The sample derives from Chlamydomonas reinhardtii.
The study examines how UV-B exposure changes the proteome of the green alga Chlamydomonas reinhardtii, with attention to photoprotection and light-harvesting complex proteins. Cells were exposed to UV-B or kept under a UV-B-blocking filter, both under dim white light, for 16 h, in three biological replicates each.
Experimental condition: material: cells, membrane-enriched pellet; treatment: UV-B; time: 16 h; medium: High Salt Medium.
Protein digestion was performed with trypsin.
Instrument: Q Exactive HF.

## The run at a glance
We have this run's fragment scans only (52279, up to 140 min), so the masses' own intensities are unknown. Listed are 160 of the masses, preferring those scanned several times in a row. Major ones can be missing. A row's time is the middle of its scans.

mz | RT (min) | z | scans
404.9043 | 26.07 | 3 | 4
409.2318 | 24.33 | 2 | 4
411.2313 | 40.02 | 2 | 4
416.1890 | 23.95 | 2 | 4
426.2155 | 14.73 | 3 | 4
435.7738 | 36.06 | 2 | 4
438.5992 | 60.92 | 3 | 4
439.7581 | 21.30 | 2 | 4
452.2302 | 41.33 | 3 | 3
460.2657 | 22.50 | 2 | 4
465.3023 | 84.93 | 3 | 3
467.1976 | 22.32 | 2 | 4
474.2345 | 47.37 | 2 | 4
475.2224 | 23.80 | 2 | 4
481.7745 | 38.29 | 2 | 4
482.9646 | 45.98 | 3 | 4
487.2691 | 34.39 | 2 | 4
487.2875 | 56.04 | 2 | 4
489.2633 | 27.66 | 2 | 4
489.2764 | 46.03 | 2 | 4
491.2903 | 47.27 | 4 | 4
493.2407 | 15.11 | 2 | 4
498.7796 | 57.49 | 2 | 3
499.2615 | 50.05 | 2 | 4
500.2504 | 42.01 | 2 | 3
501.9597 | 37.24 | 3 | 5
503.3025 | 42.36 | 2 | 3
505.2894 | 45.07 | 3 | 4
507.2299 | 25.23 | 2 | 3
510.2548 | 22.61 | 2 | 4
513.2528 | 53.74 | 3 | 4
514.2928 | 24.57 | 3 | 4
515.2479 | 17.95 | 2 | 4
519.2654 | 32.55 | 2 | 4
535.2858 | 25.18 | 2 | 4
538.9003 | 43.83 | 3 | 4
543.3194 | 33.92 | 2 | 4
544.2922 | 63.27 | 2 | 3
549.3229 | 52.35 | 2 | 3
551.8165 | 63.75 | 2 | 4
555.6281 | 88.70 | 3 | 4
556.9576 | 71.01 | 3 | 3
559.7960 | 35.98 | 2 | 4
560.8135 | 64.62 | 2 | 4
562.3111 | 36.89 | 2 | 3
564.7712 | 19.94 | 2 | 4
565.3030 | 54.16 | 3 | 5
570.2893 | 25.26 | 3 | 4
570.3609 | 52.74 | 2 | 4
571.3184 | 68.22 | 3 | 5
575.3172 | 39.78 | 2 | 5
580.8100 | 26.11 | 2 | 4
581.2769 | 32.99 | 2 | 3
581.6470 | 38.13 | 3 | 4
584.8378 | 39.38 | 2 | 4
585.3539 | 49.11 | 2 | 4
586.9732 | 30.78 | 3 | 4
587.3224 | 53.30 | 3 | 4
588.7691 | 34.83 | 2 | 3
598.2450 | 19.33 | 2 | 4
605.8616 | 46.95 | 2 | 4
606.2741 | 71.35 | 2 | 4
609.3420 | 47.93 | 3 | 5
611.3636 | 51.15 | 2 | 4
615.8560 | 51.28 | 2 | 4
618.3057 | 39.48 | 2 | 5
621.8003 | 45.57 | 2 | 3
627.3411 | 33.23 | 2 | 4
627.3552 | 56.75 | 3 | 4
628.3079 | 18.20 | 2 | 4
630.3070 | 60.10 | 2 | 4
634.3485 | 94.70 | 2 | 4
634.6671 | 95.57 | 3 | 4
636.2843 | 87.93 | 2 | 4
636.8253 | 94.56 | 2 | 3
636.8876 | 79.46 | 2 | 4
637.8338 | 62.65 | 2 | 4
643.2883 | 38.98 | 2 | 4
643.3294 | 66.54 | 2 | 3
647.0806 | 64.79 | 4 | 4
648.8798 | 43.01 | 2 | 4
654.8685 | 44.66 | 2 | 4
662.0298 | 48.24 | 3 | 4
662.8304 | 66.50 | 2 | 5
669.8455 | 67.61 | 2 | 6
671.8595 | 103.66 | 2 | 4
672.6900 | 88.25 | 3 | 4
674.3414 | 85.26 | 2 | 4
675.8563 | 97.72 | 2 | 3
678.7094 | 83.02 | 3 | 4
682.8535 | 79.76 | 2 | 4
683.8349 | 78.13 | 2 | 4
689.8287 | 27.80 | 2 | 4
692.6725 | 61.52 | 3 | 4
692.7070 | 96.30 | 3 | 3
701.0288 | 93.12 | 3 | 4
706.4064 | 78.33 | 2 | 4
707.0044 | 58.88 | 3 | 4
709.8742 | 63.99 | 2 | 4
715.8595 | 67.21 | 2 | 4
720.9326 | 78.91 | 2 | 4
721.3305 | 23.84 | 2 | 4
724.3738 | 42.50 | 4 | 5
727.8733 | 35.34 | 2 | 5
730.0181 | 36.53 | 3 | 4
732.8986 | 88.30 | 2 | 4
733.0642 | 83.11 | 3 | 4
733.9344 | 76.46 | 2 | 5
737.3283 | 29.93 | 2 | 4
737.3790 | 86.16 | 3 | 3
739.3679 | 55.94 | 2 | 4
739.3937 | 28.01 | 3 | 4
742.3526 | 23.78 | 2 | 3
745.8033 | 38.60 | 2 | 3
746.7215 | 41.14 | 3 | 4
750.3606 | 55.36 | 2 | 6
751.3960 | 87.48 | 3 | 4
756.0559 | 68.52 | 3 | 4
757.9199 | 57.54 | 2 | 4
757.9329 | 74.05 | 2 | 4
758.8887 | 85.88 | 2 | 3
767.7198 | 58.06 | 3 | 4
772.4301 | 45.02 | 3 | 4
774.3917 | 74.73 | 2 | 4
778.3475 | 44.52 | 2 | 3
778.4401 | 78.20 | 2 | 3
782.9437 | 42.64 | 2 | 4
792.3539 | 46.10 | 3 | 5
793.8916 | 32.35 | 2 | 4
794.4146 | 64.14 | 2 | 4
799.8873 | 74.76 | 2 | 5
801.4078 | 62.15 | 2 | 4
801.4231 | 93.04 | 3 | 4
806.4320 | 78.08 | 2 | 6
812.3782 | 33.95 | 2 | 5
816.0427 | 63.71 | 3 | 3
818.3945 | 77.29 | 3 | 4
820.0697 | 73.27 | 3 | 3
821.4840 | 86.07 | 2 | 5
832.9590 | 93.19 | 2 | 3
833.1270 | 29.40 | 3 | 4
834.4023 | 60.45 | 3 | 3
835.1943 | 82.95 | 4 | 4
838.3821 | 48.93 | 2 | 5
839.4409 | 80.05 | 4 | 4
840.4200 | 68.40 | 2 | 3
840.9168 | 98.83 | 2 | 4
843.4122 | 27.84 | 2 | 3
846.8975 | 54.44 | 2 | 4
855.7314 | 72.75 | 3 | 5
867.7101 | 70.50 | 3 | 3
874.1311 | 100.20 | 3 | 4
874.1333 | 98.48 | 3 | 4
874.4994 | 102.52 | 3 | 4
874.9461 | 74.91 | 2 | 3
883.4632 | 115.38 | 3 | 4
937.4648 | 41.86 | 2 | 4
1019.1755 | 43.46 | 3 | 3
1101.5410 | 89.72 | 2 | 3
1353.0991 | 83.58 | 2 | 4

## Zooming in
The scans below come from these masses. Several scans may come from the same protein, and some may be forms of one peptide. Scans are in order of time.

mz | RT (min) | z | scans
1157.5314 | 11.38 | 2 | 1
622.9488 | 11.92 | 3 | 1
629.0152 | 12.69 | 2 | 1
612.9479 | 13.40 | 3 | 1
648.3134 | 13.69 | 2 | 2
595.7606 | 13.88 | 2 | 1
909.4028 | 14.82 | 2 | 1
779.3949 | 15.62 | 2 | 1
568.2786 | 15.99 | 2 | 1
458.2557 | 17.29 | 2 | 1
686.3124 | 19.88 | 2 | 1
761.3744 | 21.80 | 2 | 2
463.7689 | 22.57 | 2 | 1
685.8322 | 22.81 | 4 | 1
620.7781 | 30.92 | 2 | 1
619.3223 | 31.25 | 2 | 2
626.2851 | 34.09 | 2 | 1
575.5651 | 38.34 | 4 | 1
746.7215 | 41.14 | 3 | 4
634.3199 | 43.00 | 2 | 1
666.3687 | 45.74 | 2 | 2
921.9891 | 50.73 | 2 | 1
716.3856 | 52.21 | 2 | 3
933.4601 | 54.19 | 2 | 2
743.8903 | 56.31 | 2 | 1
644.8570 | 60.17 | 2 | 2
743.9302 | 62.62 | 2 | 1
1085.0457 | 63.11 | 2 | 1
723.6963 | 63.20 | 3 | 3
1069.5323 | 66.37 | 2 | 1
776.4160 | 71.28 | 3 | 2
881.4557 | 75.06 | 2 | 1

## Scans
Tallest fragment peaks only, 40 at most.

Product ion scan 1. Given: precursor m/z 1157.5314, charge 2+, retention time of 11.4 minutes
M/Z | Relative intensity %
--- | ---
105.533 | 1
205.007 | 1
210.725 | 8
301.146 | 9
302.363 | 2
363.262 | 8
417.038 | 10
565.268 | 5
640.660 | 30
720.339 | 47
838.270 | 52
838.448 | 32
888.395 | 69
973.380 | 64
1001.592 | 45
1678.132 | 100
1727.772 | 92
Sequence: ASAAASQPQQQEQTPAEEDTAR
Confidence: about even
Competing matches: none
From: Coenzyme Q-binding protein COQ10 START domain-containing protein (CHLRE_09g400627v5, A0A2K3DEZ2), if the peptide is right
Fragment ions:
| m/z | ion |
|---|---|
| 1727.772 | y15 |
| 888.395 | y8 |
| 301.146 | b4 |

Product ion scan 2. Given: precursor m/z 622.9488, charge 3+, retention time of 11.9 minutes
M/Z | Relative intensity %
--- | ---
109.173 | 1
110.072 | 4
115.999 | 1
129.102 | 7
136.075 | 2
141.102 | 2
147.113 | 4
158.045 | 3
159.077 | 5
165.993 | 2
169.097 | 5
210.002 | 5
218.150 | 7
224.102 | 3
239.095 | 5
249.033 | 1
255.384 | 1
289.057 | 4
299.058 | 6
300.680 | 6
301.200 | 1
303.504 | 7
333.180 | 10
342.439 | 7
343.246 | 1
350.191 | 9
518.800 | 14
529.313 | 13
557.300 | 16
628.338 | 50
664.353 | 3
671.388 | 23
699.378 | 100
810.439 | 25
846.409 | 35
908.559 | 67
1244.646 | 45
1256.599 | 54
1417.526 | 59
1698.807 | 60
Sequence: LRDTAAAM[+15.9949]NAC[+57.0215]EDVDAK
Confidence: highly likely
Competing matches: none
From: Flagellar associated protein (CHLRE_09g411250v5, A0A2K3DFL3)
Fragment ions:
| m/z | ion |
|---|---|
| 699.378 | b7 |
| 628.338 | b6 |
| 846.409 | b8 |
| 557.300 | b5 |
| 333.180 | y3 |
| 350.191 | b7^2 |
| 218.150 | y2 |
| 129.102 | y1-H2O |
| 147.113 | y1 |

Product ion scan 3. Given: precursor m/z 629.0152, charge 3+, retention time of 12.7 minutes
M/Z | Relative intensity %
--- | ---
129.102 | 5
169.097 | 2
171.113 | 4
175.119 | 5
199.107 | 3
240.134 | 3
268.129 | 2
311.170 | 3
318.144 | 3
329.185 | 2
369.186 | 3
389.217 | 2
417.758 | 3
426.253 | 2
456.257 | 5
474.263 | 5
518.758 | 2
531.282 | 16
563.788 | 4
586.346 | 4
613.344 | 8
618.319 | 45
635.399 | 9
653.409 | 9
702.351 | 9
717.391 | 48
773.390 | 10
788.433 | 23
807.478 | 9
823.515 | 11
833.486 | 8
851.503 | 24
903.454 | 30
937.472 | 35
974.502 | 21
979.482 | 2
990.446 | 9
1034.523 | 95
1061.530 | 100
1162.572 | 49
Sequence: ARKPVTPTPGYVSSATPR
Confidence: highly likely
Competing matches: none
From: Uncharacterized protein (CHLRE_01g004400v5, A8JG05)
Fragment ions:
| m/z | ion |
|---|---|
| 1034.523 | y10 |
| 717.391 | y7 |
| 618.319 | y6 |
| 937.472 | y9 |
| 851.503 | b8 |
| 531.282 | y5 |
| 823.515 | a8 |
| 653.409 | b6 |
| 635.399 | b6-H2O |
| 833.486 | b8-H2O |
| 175.119 | y1 |
| 171.113 | internal TP-CO |
| 318.144 | internal PGY |
| 199.107 | internal TP |
| 426.253 | b8^2 |

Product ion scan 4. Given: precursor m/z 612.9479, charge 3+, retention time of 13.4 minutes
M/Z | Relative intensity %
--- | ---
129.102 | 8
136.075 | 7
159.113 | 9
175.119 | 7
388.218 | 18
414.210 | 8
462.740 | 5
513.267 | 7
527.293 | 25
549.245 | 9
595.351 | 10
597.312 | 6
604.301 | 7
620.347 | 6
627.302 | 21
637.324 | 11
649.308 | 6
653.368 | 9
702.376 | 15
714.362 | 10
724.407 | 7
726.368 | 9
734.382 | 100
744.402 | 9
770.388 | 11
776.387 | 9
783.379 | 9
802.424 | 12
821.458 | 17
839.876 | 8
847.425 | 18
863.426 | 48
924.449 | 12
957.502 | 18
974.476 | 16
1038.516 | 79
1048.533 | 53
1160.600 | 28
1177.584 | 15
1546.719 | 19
Sequence: ASDEQEEGKEPSFVER
Confidence: highly likely
Competing matches: none
From: Uncharacterized protein (CHLRE_01g031250v5, A8HQJ9)
Fragment ions:
| m/z | ion |
|---|---|
| 734.382 | y6 |
| 1048.533 | y9 |
| 863.426 | y7 |
| 1546.719 | y13-NH3 |
| 974.476 | y8-NH3 |
| 1177.584 | y10 |
| 637.324 | y5 |
| 839.876 | y14^2 |
| 175.119 | y1 |

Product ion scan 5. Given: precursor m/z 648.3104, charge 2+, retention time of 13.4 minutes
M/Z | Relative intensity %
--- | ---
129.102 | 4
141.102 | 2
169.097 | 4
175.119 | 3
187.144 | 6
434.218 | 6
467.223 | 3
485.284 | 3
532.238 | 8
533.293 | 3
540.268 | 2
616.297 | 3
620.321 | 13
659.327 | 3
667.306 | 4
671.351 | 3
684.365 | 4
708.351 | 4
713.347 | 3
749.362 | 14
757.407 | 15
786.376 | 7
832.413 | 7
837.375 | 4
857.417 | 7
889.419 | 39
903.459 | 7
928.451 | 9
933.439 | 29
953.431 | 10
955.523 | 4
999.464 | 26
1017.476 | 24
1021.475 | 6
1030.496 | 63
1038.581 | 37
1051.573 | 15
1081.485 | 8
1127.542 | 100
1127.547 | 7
Sequence: TLQGM[+15.9949]ESVC[+57.0215]VR
Confidence: highly likely
Competing matches: none
From: T-complex protein 1 subunit delta (CHLRE_05g234639v5, A0A2K3DSK9)
Fragment ions:
| m/z | ion |
|---|---|
| 889.419 | y8-CH4SO |
| 1017.476 | y9-CH4SO |
| 749.362 | y6 |
| 620.321 | y5 |
| 953.431 | y8 |
| 1081.485 | y9 |
| 532.238 | y9-H2O^2 |
| 187.144 | a2 |
| 434.218 | y3 |
| 175.119 | y1 |
| 533.293 | y4 |

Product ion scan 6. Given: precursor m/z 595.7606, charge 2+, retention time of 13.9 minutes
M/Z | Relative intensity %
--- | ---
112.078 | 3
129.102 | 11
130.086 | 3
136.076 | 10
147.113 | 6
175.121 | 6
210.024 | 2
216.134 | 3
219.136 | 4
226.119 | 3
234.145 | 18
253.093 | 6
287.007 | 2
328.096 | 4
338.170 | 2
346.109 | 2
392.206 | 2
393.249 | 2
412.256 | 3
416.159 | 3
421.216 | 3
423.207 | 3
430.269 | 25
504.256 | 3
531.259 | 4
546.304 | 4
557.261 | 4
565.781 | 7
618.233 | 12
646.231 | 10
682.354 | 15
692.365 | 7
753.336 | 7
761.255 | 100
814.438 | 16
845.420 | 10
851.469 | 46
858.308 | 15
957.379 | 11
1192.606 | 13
Sequence: C[+39.9949]TTYHDPVSK
Confidence: more likely than not
Competing matches: none
From: Protein ENHANCED DISEASE RESISTANCE 2 C-terminal domain-containing protein (CHLRE_17g745697v5, A0A2K3CS36), if the peptide is right
Fragment ions:
| m/z | ion |
|---|---|
| 761.255 | b6 |
| 430.269 | y4 |
| 234.145 | y2 |
| 858.308 | b7 |
| 682.354 | y6 |
| 618.233 | a5 |
| 129.102 | y1-H2O |
| 957.379 | b8 |
| 646.231 | b5 |
| 136.076 | imm Y |
| 845.420 | y7 |
| 147.113 | y1 |
| 253.093 | internal HD |
| 328.096 | b3-H2O |
| 416.159 | internal YHD |
| 130.086 | y1-NH3 |
| 412.256 | y4-H2O |
| 423.207 | y7^2 |
| 216.134 | y2-H2O |
| 346.109 | b3 |

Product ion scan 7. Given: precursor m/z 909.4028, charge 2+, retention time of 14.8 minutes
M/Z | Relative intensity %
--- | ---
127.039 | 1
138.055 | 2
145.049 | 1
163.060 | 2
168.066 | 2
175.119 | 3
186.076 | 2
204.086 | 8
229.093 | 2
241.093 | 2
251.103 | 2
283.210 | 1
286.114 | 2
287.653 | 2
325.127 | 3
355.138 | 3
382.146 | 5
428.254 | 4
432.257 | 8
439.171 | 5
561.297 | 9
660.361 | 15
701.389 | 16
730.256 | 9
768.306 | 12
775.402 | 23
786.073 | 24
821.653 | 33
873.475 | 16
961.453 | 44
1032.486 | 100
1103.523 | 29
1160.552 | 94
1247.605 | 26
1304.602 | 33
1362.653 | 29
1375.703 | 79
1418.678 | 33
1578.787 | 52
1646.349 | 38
Sequence: GGGGGGGGGGSGAAADDVESAVR
Confidence: almost certain
Competing matches: none
From: t-SNARE coiled-coil homology domain-containing protein (CHLRE_01g010700v5, A0A2K3E5E3)
Fragment ions:
| m/z | ion |
|---|---|
| 1032.486 | y10 |
| 1160.552 | y12 |
| 961.453 | y9 |
| 1304.602 | y14 |
| 1418.678 | y16 |
| 1103.523 | y11 |
| 1247.605 | y13 |
| 775.402 | y7 |
| 660.361 | y6 |
| 768.306 | b13-H2O |
| 561.297 | y5 |
| 432.257 | y4 |
| 439.171 | b8-H2O |
| 382.146 | b7-H2O |
| 175.119 | y1 |
| 325.127 | b6-H2O |
| 286.114 | b5 |
| 229.093 | b4 |

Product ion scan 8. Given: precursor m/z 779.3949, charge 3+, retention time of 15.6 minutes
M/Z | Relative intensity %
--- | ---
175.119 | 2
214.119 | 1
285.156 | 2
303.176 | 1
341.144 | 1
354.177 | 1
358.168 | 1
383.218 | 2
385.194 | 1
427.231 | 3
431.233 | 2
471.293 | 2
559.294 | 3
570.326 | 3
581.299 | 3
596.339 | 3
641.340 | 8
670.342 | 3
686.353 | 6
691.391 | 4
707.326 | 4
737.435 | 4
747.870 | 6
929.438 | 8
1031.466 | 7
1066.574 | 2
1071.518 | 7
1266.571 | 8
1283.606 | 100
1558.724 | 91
Sequence: LATAAAAAAAAAQPDQQQQQQQR
Confidence: highly likely
Competing matches: none
From: Nucleoporin Nup133/Nup155-like N-terminal domain-containing protein (CHLRE_12g521750v5, A0A2K3D472)
Fragment ions:
| m/z | ion |
|---|---|
| 1283.606 | y10 |
| 1266.571 | y10-NH3 |
| 1071.518 | y8 |
| 559.294 | y4 |
| 570.326 | b7 |
| 431.233 | y3 |
| 285.156 | internal AAAA |
| 175.119 | y1 |
| 303.176 | y2 |
| 341.144 | internal QPD |
| 214.119 | internal AAA |

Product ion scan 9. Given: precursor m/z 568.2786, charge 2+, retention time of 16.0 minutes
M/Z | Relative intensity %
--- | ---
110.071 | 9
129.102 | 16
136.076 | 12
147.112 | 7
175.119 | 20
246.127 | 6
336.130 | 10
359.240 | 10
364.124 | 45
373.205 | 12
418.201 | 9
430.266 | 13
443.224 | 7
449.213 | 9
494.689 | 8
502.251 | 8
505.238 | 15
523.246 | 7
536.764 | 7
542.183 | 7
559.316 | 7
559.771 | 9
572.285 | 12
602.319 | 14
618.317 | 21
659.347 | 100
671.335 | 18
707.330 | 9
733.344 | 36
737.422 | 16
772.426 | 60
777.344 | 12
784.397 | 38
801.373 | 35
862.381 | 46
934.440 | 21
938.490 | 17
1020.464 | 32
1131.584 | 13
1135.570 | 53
Sequence: [-17.0265]-QDHLGGADALR
Confidence: almost certain
Competing matches: none
From: Uncharacterized protein (CHLRE_12g510900v5, A0A2K3D2K1)
Fragment ions:
| m/z | ion |
|---|---|
| 659.347 | y7 |
| 772.426 | y8 |
| 364.124 | b3 |
| 175.119 | y1 |
| 602.319 | y6 |
| 336.130 | a3 |
| 359.240 | y3 |
| 110.071 | imm H |

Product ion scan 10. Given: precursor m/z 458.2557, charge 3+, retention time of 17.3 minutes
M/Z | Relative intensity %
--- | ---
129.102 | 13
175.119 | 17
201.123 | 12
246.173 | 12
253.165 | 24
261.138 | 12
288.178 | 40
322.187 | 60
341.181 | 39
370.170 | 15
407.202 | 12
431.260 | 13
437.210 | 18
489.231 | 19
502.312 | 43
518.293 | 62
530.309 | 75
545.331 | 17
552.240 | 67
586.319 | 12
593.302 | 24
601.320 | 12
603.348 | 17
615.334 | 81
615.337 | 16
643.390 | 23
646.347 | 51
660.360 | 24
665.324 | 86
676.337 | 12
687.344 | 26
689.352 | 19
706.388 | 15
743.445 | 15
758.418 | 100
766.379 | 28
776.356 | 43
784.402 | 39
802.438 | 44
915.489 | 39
Sequence: LRPYLDPSGQVK
Confidence: highly likely
Competing matches: none
From: Putative aquaporin (CHLRE_12g549300v5, Q5VLJ9)
Fragment ions:
| m/z | ion |
|---|---|
| 758.418 | b6 |
| 530.309 | b4 |
| 518.293 | y5 |
| 502.312 | a4 |
| 253.165 | b2-NH3 |
| 643.390 | b5 |
| 489.231 | internal PYLD |
| 175.119 | b3-H2O^2 |
| 370.170 | internal PSGQ |
| 129.102 | y1-H2O |
| 431.260 | y4 |

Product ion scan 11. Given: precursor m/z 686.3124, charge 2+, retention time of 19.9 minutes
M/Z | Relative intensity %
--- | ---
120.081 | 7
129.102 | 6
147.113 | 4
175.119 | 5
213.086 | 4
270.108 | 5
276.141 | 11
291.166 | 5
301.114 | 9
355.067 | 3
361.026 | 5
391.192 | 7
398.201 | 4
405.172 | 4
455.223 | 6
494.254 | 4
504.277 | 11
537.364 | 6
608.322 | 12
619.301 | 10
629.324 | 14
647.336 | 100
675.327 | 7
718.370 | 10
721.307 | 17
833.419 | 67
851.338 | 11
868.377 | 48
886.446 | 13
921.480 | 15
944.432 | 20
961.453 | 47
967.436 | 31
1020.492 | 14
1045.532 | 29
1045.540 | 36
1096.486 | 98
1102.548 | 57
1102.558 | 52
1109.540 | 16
Sequence: FQEVFSQDESR
Confidence: almost certain
Competing matches: none
From: Protein ROOT HAIR DEFECTIVE 3 homolog (CHLRE_10g439600v5, A0A2K3DAF4)
Fragment ions:
| m/z | ion |
|---|---|
| 1096.486 | y9 |
| 868.377 | y7 |
| 967.436 | y8 |
| 721.307 | y6 |
| 391.192 | y3 |
| 120.081 | imm F |
| 175.119 | y1 |
| 405.172 | b3 |

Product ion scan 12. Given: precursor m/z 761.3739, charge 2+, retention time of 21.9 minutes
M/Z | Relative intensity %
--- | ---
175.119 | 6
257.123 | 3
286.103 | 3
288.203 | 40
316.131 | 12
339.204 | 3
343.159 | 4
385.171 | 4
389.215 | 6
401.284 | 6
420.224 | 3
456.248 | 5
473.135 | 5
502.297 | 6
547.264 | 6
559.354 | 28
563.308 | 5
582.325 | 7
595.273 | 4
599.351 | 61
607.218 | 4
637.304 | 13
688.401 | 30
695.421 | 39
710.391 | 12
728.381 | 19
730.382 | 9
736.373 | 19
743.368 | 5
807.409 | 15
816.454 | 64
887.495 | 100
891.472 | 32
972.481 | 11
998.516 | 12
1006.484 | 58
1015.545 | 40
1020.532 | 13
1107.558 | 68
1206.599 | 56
Sequence: VSESLDYEPIQNK
Confidence: almost certain
Competing matches: none
From: Chloride channel protein (CHLRE_17g729450v5, A0A2K3CQV9)
Fragment ions:
| m/z | ion |
|---|---|
| 599.351 | y5 |
| 1006.484 | y8 |
| 1206.599 | y10 |
| 891.472 | y7 |
| 728.381 | y6 |
| 710.391 | y6-H2O |
| 582.325 | y5-NH3 |
| 389.215 | y3 |
| 502.297 | y4 |
| 385.171 | b4-H2O |
| 339.204 | internal PIQ |
Another precursor seems to contribute: ATGAGAAHVATTAGQQAQESALLR, charge 3, m/z 760.73; its peaks: y1 175.119, y2 288.203, y3 401.284, y5 559.354, b8 637.304, y6 688.401, b9 736.373, b10 807.409, y7 816.454, y8 887.495

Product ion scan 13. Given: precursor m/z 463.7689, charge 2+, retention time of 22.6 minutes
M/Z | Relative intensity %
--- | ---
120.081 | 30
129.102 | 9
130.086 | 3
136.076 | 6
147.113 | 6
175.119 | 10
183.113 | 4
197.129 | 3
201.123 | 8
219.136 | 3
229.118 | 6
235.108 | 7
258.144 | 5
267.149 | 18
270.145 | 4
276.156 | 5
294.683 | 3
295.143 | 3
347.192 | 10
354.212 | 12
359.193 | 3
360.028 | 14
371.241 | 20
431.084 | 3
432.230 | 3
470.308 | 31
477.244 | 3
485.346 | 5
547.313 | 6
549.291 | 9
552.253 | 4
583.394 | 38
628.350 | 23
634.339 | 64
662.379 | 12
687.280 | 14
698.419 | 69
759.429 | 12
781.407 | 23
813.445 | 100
Sequence: IDDIVPVR
Confidence: almost certain
Competing matches: none
From: T-complex protein 1 subunit delta (CHLRE_05g234639v5, A0A2K3DSK9)
Fragment ions:
| m/z | ion |
|---|---|
| 813.445 | y7 |
| 698.419 | y6 |
| 583.394 | y5 |
| 470.308 | y4 |
| 371.241 | y3 |
| 354.212 | y3-NH3 |
| 175.119 | y1 |
| 201.123 | a2 |
| 229.118 | b2 |
| 197.129 | internal VP |

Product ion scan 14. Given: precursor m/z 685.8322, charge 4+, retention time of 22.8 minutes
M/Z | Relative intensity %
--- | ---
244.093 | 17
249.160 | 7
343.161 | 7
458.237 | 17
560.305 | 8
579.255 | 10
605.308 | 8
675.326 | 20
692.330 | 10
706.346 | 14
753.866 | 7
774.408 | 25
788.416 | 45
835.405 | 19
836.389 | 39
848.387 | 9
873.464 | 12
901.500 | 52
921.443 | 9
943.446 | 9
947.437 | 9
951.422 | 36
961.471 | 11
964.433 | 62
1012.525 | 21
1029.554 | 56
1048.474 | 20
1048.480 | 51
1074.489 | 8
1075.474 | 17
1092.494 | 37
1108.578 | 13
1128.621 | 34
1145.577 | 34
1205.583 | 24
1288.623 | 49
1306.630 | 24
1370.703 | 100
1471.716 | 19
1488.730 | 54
Sequence: NNLVGHHGYVNTVTVSPDGSLC[+57.0215]ASGGK
Confidence: highly likely
Competing matches: none
From: Small ribosomal subunit protein RACK1 (GBLP, P25387)
Fragment ions:
| m/z | ion |
|---|---|
| 1488.730 | b14-H2O |
| 1288.623 | b12-H2O |
| 836.389 | y9 |
| 951.422 | y10 |
| 1205.583 | b11 |
| 1306.630 | b12 |
| 1048.474 | y11 |
| 579.255 | y6 |
Another precursor seems to contribute: YLQEETFPGER, charge 2, m/z 684.82; its peaks: y4 458.237, y5 605.308, y8 964.433, y9 1092.494

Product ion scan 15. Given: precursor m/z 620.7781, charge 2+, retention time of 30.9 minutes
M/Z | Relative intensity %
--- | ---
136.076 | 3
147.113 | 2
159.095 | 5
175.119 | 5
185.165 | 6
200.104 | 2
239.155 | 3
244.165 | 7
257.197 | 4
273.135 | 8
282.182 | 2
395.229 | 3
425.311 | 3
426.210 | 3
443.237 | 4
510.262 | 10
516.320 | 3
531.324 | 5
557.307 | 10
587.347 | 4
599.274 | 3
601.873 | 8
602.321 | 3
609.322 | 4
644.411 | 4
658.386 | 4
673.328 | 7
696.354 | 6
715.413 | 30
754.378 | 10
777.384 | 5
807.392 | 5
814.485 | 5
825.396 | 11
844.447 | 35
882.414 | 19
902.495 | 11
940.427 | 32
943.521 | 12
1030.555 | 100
Sequence: NWDESVDTFK
Confidence: almost certain
Competing matches: none
From: Prostaglandin E synthase 2 (CHLRE_07g319100v5, A0A2K3DIW8)
Fragment ions:
| m/z | ion |
|---|---|
| 940.427 | y8 |
| 825.396 | y7 |
| 510.262 | y4 |
| 273.135 | a2 |
| 696.354 | y6 |
| 807.392 | y7-H2O |
| 609.322 | y5 |
| 395.229 | y3 |
| 147.113 | y1 |

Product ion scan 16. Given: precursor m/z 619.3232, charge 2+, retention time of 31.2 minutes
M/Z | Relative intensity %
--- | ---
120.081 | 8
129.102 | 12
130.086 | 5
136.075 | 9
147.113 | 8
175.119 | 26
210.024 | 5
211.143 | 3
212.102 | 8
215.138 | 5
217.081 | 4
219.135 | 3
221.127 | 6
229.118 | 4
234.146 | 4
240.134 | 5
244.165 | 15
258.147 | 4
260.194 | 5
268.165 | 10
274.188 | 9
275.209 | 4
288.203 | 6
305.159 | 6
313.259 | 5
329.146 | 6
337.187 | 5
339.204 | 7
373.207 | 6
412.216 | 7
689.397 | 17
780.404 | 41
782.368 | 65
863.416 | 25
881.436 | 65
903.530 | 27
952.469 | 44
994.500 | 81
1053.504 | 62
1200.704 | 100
Sequence: ALTAVSYDELR
Confidence: highly likely
Competing matches: none
From: SEC7 domain-containing protein (CHLRE_09g390319v5, A0A2K3DE29)
Fragment ions:
| m/z | ion |
|---|---|
| 782.368 | y6 |
| 881.436 | y7 |
| 952.469 | y8 |
| 175.119 | y1 |
| 268.165 | b3-H2O |
| 136.075 | imm Y |
| 339.204 | b4-H2O |
| 288.203 | y2 |
| 215.138 | internal LT |
| 240.134 | internal AVS-H2O |
| 258.147 | internal AVS |

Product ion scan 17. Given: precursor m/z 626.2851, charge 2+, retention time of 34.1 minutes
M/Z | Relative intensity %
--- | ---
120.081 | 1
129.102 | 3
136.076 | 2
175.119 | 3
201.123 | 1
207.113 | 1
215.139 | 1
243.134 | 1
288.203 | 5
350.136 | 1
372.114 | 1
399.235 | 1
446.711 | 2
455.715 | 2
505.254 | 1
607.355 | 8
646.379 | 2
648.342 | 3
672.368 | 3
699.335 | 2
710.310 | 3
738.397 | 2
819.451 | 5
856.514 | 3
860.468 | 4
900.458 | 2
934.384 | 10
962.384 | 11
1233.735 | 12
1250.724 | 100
Sequence: unassigned

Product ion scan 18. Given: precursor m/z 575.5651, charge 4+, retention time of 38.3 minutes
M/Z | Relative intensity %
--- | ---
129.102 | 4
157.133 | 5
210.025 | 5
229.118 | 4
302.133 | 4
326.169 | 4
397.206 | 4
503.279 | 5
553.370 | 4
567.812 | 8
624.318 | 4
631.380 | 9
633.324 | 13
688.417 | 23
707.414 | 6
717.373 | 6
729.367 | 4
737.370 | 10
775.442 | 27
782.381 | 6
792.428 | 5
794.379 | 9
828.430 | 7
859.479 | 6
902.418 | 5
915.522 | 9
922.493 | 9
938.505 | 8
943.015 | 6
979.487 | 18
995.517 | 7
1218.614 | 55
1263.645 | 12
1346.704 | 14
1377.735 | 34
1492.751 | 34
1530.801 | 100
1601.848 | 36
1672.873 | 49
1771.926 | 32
Sequence: LAETLVAAPSKTEEEVKNLEK
Confidence: almost certain
Competing matches: none
From: Uncharacterized protein (CHLRE_12g494750v5, A8JDN4)
Fragment ions:
| m/z | ion |
|---|---|
| 1530.801 | y13 |
| 1218.614 | y10 |
| 1672.873 | y15 |
| 1601.848 | y14 |
| 1771.926 | y16 |
| 1346.704 | y11 |
| 631.380 | y5 |
| 828.430 | y15-NH3^2 |
| 859.479 | y7 |
| 943.015 | y17^2 |
| 717.373 | y12^2 |
| 157.133 | a2 |
| 792.428 | y14-H2O^2 |
| 503.279 | y4 |
| 129.102 | y1-H2O |
| 397.206 | b4-H2O |
| 302.133 | internal AET |
| 229.118 | internal EV |

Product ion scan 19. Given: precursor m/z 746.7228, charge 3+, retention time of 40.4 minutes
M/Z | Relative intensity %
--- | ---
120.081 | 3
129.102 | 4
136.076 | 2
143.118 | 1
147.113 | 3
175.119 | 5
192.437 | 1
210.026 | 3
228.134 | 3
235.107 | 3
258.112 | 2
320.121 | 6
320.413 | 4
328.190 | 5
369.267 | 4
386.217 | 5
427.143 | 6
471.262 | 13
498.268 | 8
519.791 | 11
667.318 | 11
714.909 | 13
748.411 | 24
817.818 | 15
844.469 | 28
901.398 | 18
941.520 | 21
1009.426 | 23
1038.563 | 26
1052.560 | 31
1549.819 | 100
Sequence: SVKDM[+15.9949]PIVQDAPPPGGFPTIR
Confidence: about even
Competing matches: none
From: NADH dehydrogenase [ubiquinone] 1 alpha subcomplex subunit 13 (CHLRE_16g664600v5, Q6UP32), if the peptide is right
Fragment ions:
| m/z | ion |
|---|---|
| 844.469 | y8 |
| 1038.563 | y10 |
| 941.520 | y9 |
| 471.262 | y9^2 |
| 519.791 | y10^2 |
| 175.119 | y1 |
| 120.081 | imm F |

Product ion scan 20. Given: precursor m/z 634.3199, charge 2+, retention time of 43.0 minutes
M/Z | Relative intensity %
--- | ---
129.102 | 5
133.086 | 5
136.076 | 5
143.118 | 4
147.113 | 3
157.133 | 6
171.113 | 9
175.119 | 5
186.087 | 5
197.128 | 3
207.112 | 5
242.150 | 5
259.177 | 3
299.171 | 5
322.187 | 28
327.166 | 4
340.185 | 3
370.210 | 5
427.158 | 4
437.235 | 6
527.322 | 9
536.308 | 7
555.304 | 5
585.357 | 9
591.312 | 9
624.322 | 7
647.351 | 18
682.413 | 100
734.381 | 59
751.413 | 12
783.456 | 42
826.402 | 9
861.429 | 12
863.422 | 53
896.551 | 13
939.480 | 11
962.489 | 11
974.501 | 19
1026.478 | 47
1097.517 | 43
Sequence: VAAYESPLDFR
Confidence: almost certain
Competing matches: none
From: Uncharacterized protein (CHLRE_01g045100v5, A8HMY3)
Fragment ions:
| m/z | ion |
|---|---|
| 734.381 | y6 |
| 863.422 | y7 |
| 1026.478 | y8 |
| 1097.517 | y9 |
| 322.187 | y2 |
| 647.351 | y5 |
| 171.113 | b2 |
| 175.119 | y1 |
| 136.076 | imm Y |
| 242.150 | b3 |
| 143.118 | a2 |
Another precursor seems to contribute: ALGQLTPPEIVK, charge 2, m/z 633.38; its peaks: y1 147.113, b4 370.210, y5 585.357, y6 682.413, y7 783.456

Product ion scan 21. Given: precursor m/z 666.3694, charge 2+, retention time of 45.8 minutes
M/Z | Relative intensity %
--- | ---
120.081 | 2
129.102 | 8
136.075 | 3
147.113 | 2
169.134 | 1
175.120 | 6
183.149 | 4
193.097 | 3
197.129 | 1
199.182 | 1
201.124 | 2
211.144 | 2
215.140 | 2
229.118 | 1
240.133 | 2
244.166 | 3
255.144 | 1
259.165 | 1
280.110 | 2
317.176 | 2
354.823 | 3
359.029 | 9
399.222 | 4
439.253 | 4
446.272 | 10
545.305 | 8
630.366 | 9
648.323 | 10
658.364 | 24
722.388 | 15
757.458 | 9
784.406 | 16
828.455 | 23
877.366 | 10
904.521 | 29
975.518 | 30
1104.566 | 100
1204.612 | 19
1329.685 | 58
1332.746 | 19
Sequence: KVEFGLPDLASR
Confidence: almost certain
Competing matches: none
From: AAA+ ATPase domain-containing protein (CHLRE_14g625400v5, A8IV67)
Fragment ions:
| m/z | ion |
|---|---|
| 1104.566 | y10 |
| 975.518 | y9 |
| 658.364 | y6 |
| 828.455 | y8 |
| 446.272 | y4 |
| 175.120 | y1 |
| 439.253 | internal LPDL |
| 120.081 | imm F |
| 211.144 | b2-NH3 |
| 201.124 | internal VE-CO |
| 229.118 | internal VE |

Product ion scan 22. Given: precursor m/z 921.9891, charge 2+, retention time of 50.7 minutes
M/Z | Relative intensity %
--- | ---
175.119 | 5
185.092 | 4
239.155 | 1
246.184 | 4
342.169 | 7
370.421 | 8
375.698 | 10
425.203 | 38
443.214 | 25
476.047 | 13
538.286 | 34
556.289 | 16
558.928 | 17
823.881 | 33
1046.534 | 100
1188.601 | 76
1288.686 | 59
Sequence: [+27.9949]-LAETLVAAPSKTEEEVK
Confidence: about even
Competing matches: none
From: Uncharacterized protein (CHLRE_12g494750v5, A8JDN4), if the peptide is right
Fragment ions:
| m/z | ion |
|---|---|
| 1046.534 | y9 |
| 1188.601 | y11 |
| 425.203 | b4-H2O |
| 538.286 | b5-H2O |
| 443.214 | b4 |
| 556.289 | b5 |
| 342.169 | b3 |
| 246.184 | y2 |
| 185.092 | internal PS |

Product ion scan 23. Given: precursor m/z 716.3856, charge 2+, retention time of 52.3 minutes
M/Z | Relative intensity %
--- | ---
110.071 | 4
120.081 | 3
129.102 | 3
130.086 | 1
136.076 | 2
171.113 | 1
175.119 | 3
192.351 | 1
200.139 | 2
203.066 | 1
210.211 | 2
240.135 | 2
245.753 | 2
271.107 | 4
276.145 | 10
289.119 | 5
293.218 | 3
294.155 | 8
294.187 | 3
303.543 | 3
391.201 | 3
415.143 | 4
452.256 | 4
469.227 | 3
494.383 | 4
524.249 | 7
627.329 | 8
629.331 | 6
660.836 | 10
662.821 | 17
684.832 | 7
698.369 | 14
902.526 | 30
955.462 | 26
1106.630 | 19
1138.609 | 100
Sequence: GVHPTIISDAFFK
Confidence: about even
Competing matches: none
From: T-complex protein 1 subunit delta (CHLRE_05g234639v5, A0A2K3DSK9), if the peptide is right
Fragment ions:
| m/z | ion |
|---|---|
| 1138.609 | b11 |
| 276.145 | b3-H2O |
| 294.155 | b3 |
| 629.331 | y11-H2O^2 |
| 110.071 | imm H |
| 294.187 | y2 |
| 120.081 | imm F |
| 129.102 | a2 |
| 203.066 | internal SD |
| 130.086 | y1-NH3 |

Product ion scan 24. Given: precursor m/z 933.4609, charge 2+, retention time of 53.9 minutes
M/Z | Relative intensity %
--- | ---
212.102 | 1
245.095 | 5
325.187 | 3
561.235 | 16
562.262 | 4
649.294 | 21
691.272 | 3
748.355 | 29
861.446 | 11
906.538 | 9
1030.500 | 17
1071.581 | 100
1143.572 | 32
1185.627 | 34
Sequence: FSPM[+15.9949]TTNPIIVSGGWDK
Confidence: highly likely
Competing matches: none
From: Small ribosomal subunit protein RACK1 (GBLP, P25387)
Fragment ions:
| m/z | ion |
|---|---|
| 1071.581 | y10 |
| 1185.627 | y11 |
| 748.355 | y7 |
| 649.294 | y6 |
| 561.235 | internal PM[+15.9949]TTN |
| 861.446 | y8 |
| 245.095 | internal PM[+15.9949] |
| 562.262 | y5 |
| 325.187 | internal NPI |
| 212.102 | internal NP |

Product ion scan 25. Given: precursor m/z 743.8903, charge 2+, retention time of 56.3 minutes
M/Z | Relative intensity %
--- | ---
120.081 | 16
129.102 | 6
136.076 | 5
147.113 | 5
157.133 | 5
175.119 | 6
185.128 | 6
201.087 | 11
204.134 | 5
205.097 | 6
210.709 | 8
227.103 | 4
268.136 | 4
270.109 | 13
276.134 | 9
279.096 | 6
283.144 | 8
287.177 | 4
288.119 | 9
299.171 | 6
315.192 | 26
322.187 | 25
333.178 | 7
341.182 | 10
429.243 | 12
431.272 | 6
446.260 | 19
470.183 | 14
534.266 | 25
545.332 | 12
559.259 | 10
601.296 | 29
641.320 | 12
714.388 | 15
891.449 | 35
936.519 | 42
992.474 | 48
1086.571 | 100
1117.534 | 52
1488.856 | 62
Sequence: AESLGDAANLVLEGK
Confidence: almost certain
Competing matches: none
From: Protein ENHANCED DISEASE RESISTANCE 2 C-terminal domain-containing protein (CHLRE_17g745697v5, A0A2K3CS36)
Fragment ions:
| m/z | ion |
|---|---|
| 1086.571 | y11 |
| 446.260 | y4 |
| 270.109 | b3-H2O |
| 545.332 | y5 |
| 201.087 | b2 |
| 288.119 | b3 |
| 333.178 | y3 |
| 129.102 | y1-H2O |
| 299.171 | internal ANL |
| 147.113 | y1 |
| 204.134 | y2 |

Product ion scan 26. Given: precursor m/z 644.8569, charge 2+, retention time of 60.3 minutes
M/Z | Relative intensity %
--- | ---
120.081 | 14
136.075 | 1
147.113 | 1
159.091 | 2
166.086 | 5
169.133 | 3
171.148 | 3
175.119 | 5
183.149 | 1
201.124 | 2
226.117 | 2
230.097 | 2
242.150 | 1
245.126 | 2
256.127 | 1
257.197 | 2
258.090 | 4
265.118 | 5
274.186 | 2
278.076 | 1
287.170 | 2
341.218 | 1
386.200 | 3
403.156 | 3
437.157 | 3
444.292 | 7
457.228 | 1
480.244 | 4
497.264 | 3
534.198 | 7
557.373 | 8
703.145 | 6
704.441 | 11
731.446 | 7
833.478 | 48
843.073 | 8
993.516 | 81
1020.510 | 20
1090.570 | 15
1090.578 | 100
Sequence: VVPC[+57.0215]EFIGIVR
Confidence: almost certain
Competing matches: none
From: Glucose-6-phosphate isomerase (CHLRE_03g175400v5, A8IE23)
Fragment ions:
| m/z | ion |
|---|---|
| 993.516 | y8 |
| 833.478 | y7 |
| 1090.570 | y9 |
| 120.081 | imm F |
| 704.441 | y6 |
| 557.373 | y5 |
| 444.292 | y4 |
| 534.198 | internal PC[+57.0215]EF |
| 175.119 | y1 |
| 258.090 | internal PC[+57.0215] |
| 497.264 | y8^2 |
| 171.148 | a2 |
| 230.097 | internal PC[+57.0215]-CO |
| 274.186 | y2 |

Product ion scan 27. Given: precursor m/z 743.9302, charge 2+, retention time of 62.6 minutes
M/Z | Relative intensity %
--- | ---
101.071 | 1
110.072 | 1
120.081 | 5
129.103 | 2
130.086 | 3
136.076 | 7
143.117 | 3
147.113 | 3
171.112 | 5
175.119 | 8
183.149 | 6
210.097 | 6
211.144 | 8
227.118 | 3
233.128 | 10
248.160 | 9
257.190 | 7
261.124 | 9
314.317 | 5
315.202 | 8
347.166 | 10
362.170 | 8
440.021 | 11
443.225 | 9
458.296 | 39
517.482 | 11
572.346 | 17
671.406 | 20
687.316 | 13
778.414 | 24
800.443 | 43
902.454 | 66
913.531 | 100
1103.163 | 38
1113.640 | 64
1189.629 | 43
Sequence: LPYTVIEVNPLTK
Confidence: almost certain
Competing matches: none
From: Prostaglandin E synthase 2 (CHLRE_07g319100v5, A0A2K3DIW8)
Fragment ions:
| m/z | ion |
|---|---|
| 913.531 | y8 |
| 1113.640 | y10 |
| 800.443 | y7 |
| 458.296 | y4 |
| 671.406 | y6 |
| 233.128 | internal PY-CO |
| 261.124 | internal PY |
| 248.160 | y2 |
| 362.170 | internal PYT |
| 211.144 | b2 |
| 136.076 | imm Y |
| 183.149 | a2 |
| 147.113 | y1 |
| 130.086 | y1-NH3 |
| 129.103 | y1-H2O |

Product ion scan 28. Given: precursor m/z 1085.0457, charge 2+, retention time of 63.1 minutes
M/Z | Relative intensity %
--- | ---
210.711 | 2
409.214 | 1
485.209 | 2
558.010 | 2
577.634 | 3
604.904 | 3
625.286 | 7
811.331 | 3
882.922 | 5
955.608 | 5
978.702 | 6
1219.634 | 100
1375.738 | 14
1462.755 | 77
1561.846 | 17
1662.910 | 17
Sequence: NQYTTVSGVPVAVLDSEYAR
Confidence: highly likely
Competing matches: none
From: Uncharacterized protein (CHLRE_02g078507v5, A8IAE5)
Fragment ions:
| m/z | ion |
|---|---|
| 1219.634 | y11 |
| 1462.755 | y14 |
| 1561.846 | y15 |
| 1375.738 | y13 |
| 625.286 | y5 |
| 409.214 | y3 |

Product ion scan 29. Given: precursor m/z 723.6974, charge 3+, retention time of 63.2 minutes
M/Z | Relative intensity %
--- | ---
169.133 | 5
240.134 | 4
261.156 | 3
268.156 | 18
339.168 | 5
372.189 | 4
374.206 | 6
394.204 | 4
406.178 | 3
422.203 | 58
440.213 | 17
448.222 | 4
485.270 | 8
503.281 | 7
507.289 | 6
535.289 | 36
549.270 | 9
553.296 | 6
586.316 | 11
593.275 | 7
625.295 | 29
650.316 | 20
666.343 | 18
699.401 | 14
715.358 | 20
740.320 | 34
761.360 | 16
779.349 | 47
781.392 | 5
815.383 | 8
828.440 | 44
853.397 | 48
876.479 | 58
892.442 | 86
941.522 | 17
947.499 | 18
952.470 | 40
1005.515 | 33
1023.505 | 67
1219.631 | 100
Sequence: NQYTTVSGVPVAVLDSEYAR
Confidence: highly likely
Competing matches: none
From: Uncharacterized protein (CHLRE_02g078507v5, A8IAE5)
Fragment ions:
| m/z | ion |
|---|---|
| 1219.631 | y11 |
| 1023.505 | y9 |
| 853.397 | y7 |
| 952.470 | y8 |
| 740.320 | y6 |
| 1005.515 | y9-H2O |
| 625.295 | y5 |
| 406.178 | b3 |

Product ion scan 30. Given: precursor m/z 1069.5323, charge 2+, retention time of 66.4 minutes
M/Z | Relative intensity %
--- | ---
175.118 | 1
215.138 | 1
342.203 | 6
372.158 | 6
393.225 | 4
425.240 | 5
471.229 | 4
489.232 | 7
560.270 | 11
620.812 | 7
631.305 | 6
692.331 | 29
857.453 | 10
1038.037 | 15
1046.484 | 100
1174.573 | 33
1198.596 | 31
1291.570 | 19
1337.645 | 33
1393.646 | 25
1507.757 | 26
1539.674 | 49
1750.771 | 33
Sequence: [+27.9949]-TVLM[+15.9949]AAGLYKPAADSPDFAR
Confidence: highly likely
Competing matches: none
From: Uncharacterized protein (CHLRE_12g494750v5, A8JDN4)
Fragment ions:
| m/z | ion |
|---|---|
| 1046.484 | y10 |
| 1337.645 | y12 |
| 1174.573 | y11 |
| 692.331 | y6 |
| 1507.757 | y14 |
| 560.270 | b5 |
| 489.232 | b4 |
| 631.305 | b6 |
| 342.203 | b3 |
| 425.240 | b4-CH4SO |
| 471.229 | b4-H2O |
| 393.225 | y3 |
| 175.118 | y1 |

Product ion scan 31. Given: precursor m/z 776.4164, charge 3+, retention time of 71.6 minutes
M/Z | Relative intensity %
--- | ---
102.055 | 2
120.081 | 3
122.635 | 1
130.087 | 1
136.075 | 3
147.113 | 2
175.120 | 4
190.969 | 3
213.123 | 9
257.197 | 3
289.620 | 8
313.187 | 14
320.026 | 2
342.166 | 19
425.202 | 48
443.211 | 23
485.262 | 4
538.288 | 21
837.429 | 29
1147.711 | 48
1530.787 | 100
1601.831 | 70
Sequence: [+27.9949]-LAETLVAAPSKTEEEVKNLEK
Confidence: about even
Competing matches: none
From: Uncharacterized protein (CHLRE_12g494750v5, A8JDN4), if the peptide is right
Fragment ions:
| m/z | ion |
|---|---|
| 1530.787 | y13 |
| 1601.831 | y14 |
| 425.202 | b4-H2O |
| 443.211 | b4 |
| 538.288 | b5-H2O |
| 342.166 | b3 |
| 313.187 | internal PSK |
| 213.123 | b2 |
| 102.055 | imm E |
| 147.113 | y1 |
| 130.087 | y1-NH3 |

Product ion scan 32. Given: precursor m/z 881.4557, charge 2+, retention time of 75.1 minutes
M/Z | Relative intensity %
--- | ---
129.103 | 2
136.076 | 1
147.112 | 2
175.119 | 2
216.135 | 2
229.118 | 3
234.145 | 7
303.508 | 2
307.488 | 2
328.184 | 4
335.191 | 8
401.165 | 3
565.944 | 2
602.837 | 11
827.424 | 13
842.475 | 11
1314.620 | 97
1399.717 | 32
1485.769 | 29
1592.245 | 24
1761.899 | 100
Sequence: [+27.9949]-SIVDDLRPEFNITSK
Confidence: highly likely
Competing matches: none
From: Small ribosomal subunit protein RACK1 (GBLP, P25387)
Fragment ions:
| m/z | ion |
|---|---|
| 1761.899 | precursor |
| 1314.620 | b11 |
| 827.424 | b7 |
| 602.837 | y10^2 |
| 335.191 | y3 |
| 234.145 | y2 |
| 328.184 | b3 |
| 229.118 | b2 |
| 147.112 | y1 |
| 129.103 | y1-H2O |
| 216.135 | y2-H2O |

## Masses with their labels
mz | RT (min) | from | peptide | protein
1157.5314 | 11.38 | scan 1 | ASAAASQPQQQEQTPAEEDTAR (uncertain) | Coenzyme Q-binding protein COQ10 START domain-containing protein (A0A2K3DEZ2), if the peptide is right
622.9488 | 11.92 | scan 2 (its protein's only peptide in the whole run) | LRDTAAAM[+15.9949]NAC[+57.0215]EDVDAK | Flagellar associated protein (A0A2K3DFL3) (rests on one peptide)
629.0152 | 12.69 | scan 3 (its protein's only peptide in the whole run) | ARKPVTPTPGYVSSATPR | Uncharacterized protein (A8JG05) (rests on one peptide)
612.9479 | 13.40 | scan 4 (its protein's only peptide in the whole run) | ASDEQEEGKEPSFVER | Uncharacterized protein (A8HQJ9) (rests on one peptide)
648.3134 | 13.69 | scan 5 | TLQGM[+15.9949]ESVC[+57.0215]VR | T-complex protein 1 subunit delta (A0A2K3DSK9)
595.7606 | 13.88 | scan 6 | C[+39.9949]TTYHDPVSK (uncertain) | Protein ENHANCED DISEASE RESISTANCE 2 C-terminal domain-containing protein (A0A2K3CS36), if the peptide is right
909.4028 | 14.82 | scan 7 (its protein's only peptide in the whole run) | GGGGGGGGGGSGAAADDVESAVR | t-SNARE coiled-coil homology domain-containing protein (A0A2K3E5E3) (rests on one peptide)
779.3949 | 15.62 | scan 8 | LATAAAAAAAAAQPDQQQQQQQR | Nucleoporin Nup133/Nup155-like N-terminal domain-containing protein (A0A2K3D472)
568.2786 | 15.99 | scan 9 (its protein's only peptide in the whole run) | [-17.0265]-QDHLGGADALR | Uncharacterized protein (A0A2K3D2K1) (rests on one peptide)
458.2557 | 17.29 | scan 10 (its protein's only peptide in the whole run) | LRPYLDPSGQVK | Putative aquaporin (Q5VLJ9) (rests on one peptide)
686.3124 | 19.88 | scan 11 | FQEVFSQDESR | Protein ROOT HAIR DEFECTIVE 3 homolog (A0A2K3DAF4)
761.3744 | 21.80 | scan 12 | VSESLDYEPIQNK | Chloride channel protein (A0A2K3CQV9)
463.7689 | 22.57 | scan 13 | IDDIVPVR | T-complex protein 1 subunit delta (A0A2K3DSK9)
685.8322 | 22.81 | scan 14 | NNLVGHHGYVNTVTVSPDGSLC[+57.0215]ASGGK | GBLP
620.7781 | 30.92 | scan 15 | NWDESVDTFK | Prostaglandin E synthase 2 (A0A2K3DIW8)
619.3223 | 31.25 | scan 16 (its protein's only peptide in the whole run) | ALTAVSYDELR | SEC7 domain-containing protein (A0A2K3DE29) (rests on one peptide)
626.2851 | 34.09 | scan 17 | unassigned | -
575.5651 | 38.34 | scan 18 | LAETLVAAPSKTEEEVKNLEK | Uncharacterized protein (A8JDN4)
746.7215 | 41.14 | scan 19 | SVKDM[+15.9949]PIVQDAPPPGGFPTIR (uncertain) | NADH dehydrogenase [ubiquinone] 1 alpha subcomplex subunit 13 (Q6UP32), if the peptide is right
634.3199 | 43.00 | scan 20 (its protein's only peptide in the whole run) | VAAYESPLDFR | Uncharacterized protein (A8HMY3) (rests on one peptide)
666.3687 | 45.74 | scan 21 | KVEFGLPDLASR | AAA+ ATPase domain-containing protein (A8IV67)
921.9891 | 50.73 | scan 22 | [+27.9949]-LAETLVAAPSKTEEEVK (only a guess) | Uncharacterized protein (A8JDN4), if the peptide is right
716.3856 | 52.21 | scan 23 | GVHPTIISDAFFK (uncertain) | T-complex protein 1 subunit delta (A0A2K3DSK9), if the peptide is right
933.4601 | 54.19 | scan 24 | FSPM[+15.9949]TTNPIIVSGGWDK | GBLP
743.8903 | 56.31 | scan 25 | AESLGDAANLVLEGK | Protein ENHANCED DISEASE RESISTANCE 2 C-terminal domain-containing protein (A0A2K3CS36)
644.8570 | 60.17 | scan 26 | VVPC[+57.0215]EFIGIVR | Glucose-6-phosphate isomerase (A8IE23)
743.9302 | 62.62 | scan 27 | LPYTVIEVNPLTK | Prostaglandin E synthase 2 (A0A2K3DIW8)
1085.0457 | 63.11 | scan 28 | NQYTTVSGVPVAVLDSEYAR | Uncharacterized protein (A8IAE5)
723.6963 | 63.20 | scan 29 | NQYTTVSGVPVAVLDSEYAR | Uncharacterized protein (A8IAE5)
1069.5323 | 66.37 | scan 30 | [+27.9949]-TVLM[+15.9949]AAGLYKPAADSPDFAR | Uncharacterized protein (A8JDN4)
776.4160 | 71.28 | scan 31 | [+27.9949]-LAETLVAAPSKTEEEVKNLEK (only a guess) | Uncharacterized protein (A8JDN4), if the peptide is right
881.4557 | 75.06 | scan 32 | [+27.9949]-SIVDDLRPEFNITSK | GBLP

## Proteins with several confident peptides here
- Scans 5 and 13: 2 peptides of T-complex protein 1 subunit delta (CHLRE_05g234639v5, A0A2K3DSK9). These scans cover residues 429-439 and 519-526 of its 526 residues. Scan 23 may belong here too.
- Scans 14, 24 and 32: 3 peptides of Small ribosomal subunit protein RACK1 (GBLP, P25387). These scans cover residues 158-174, 188-214 and 267-281 of its 318 residues.
- Scans 15 and 27: 2 peptides of Prostaglandin E synthase 2 (CHLRE_07g319100v5, A0A2K3DIW8). These scans cover residues 122-134 and 267-276 of its 400 residues.
- Scans 18 and 30: 2 peptides of Uncharacterized protein (CHLRE_12g494750v5, A8JDN4). These scans cover residues 84-104 and 140-159 of its 166 residues. Scans 22 and 31 may belong here too.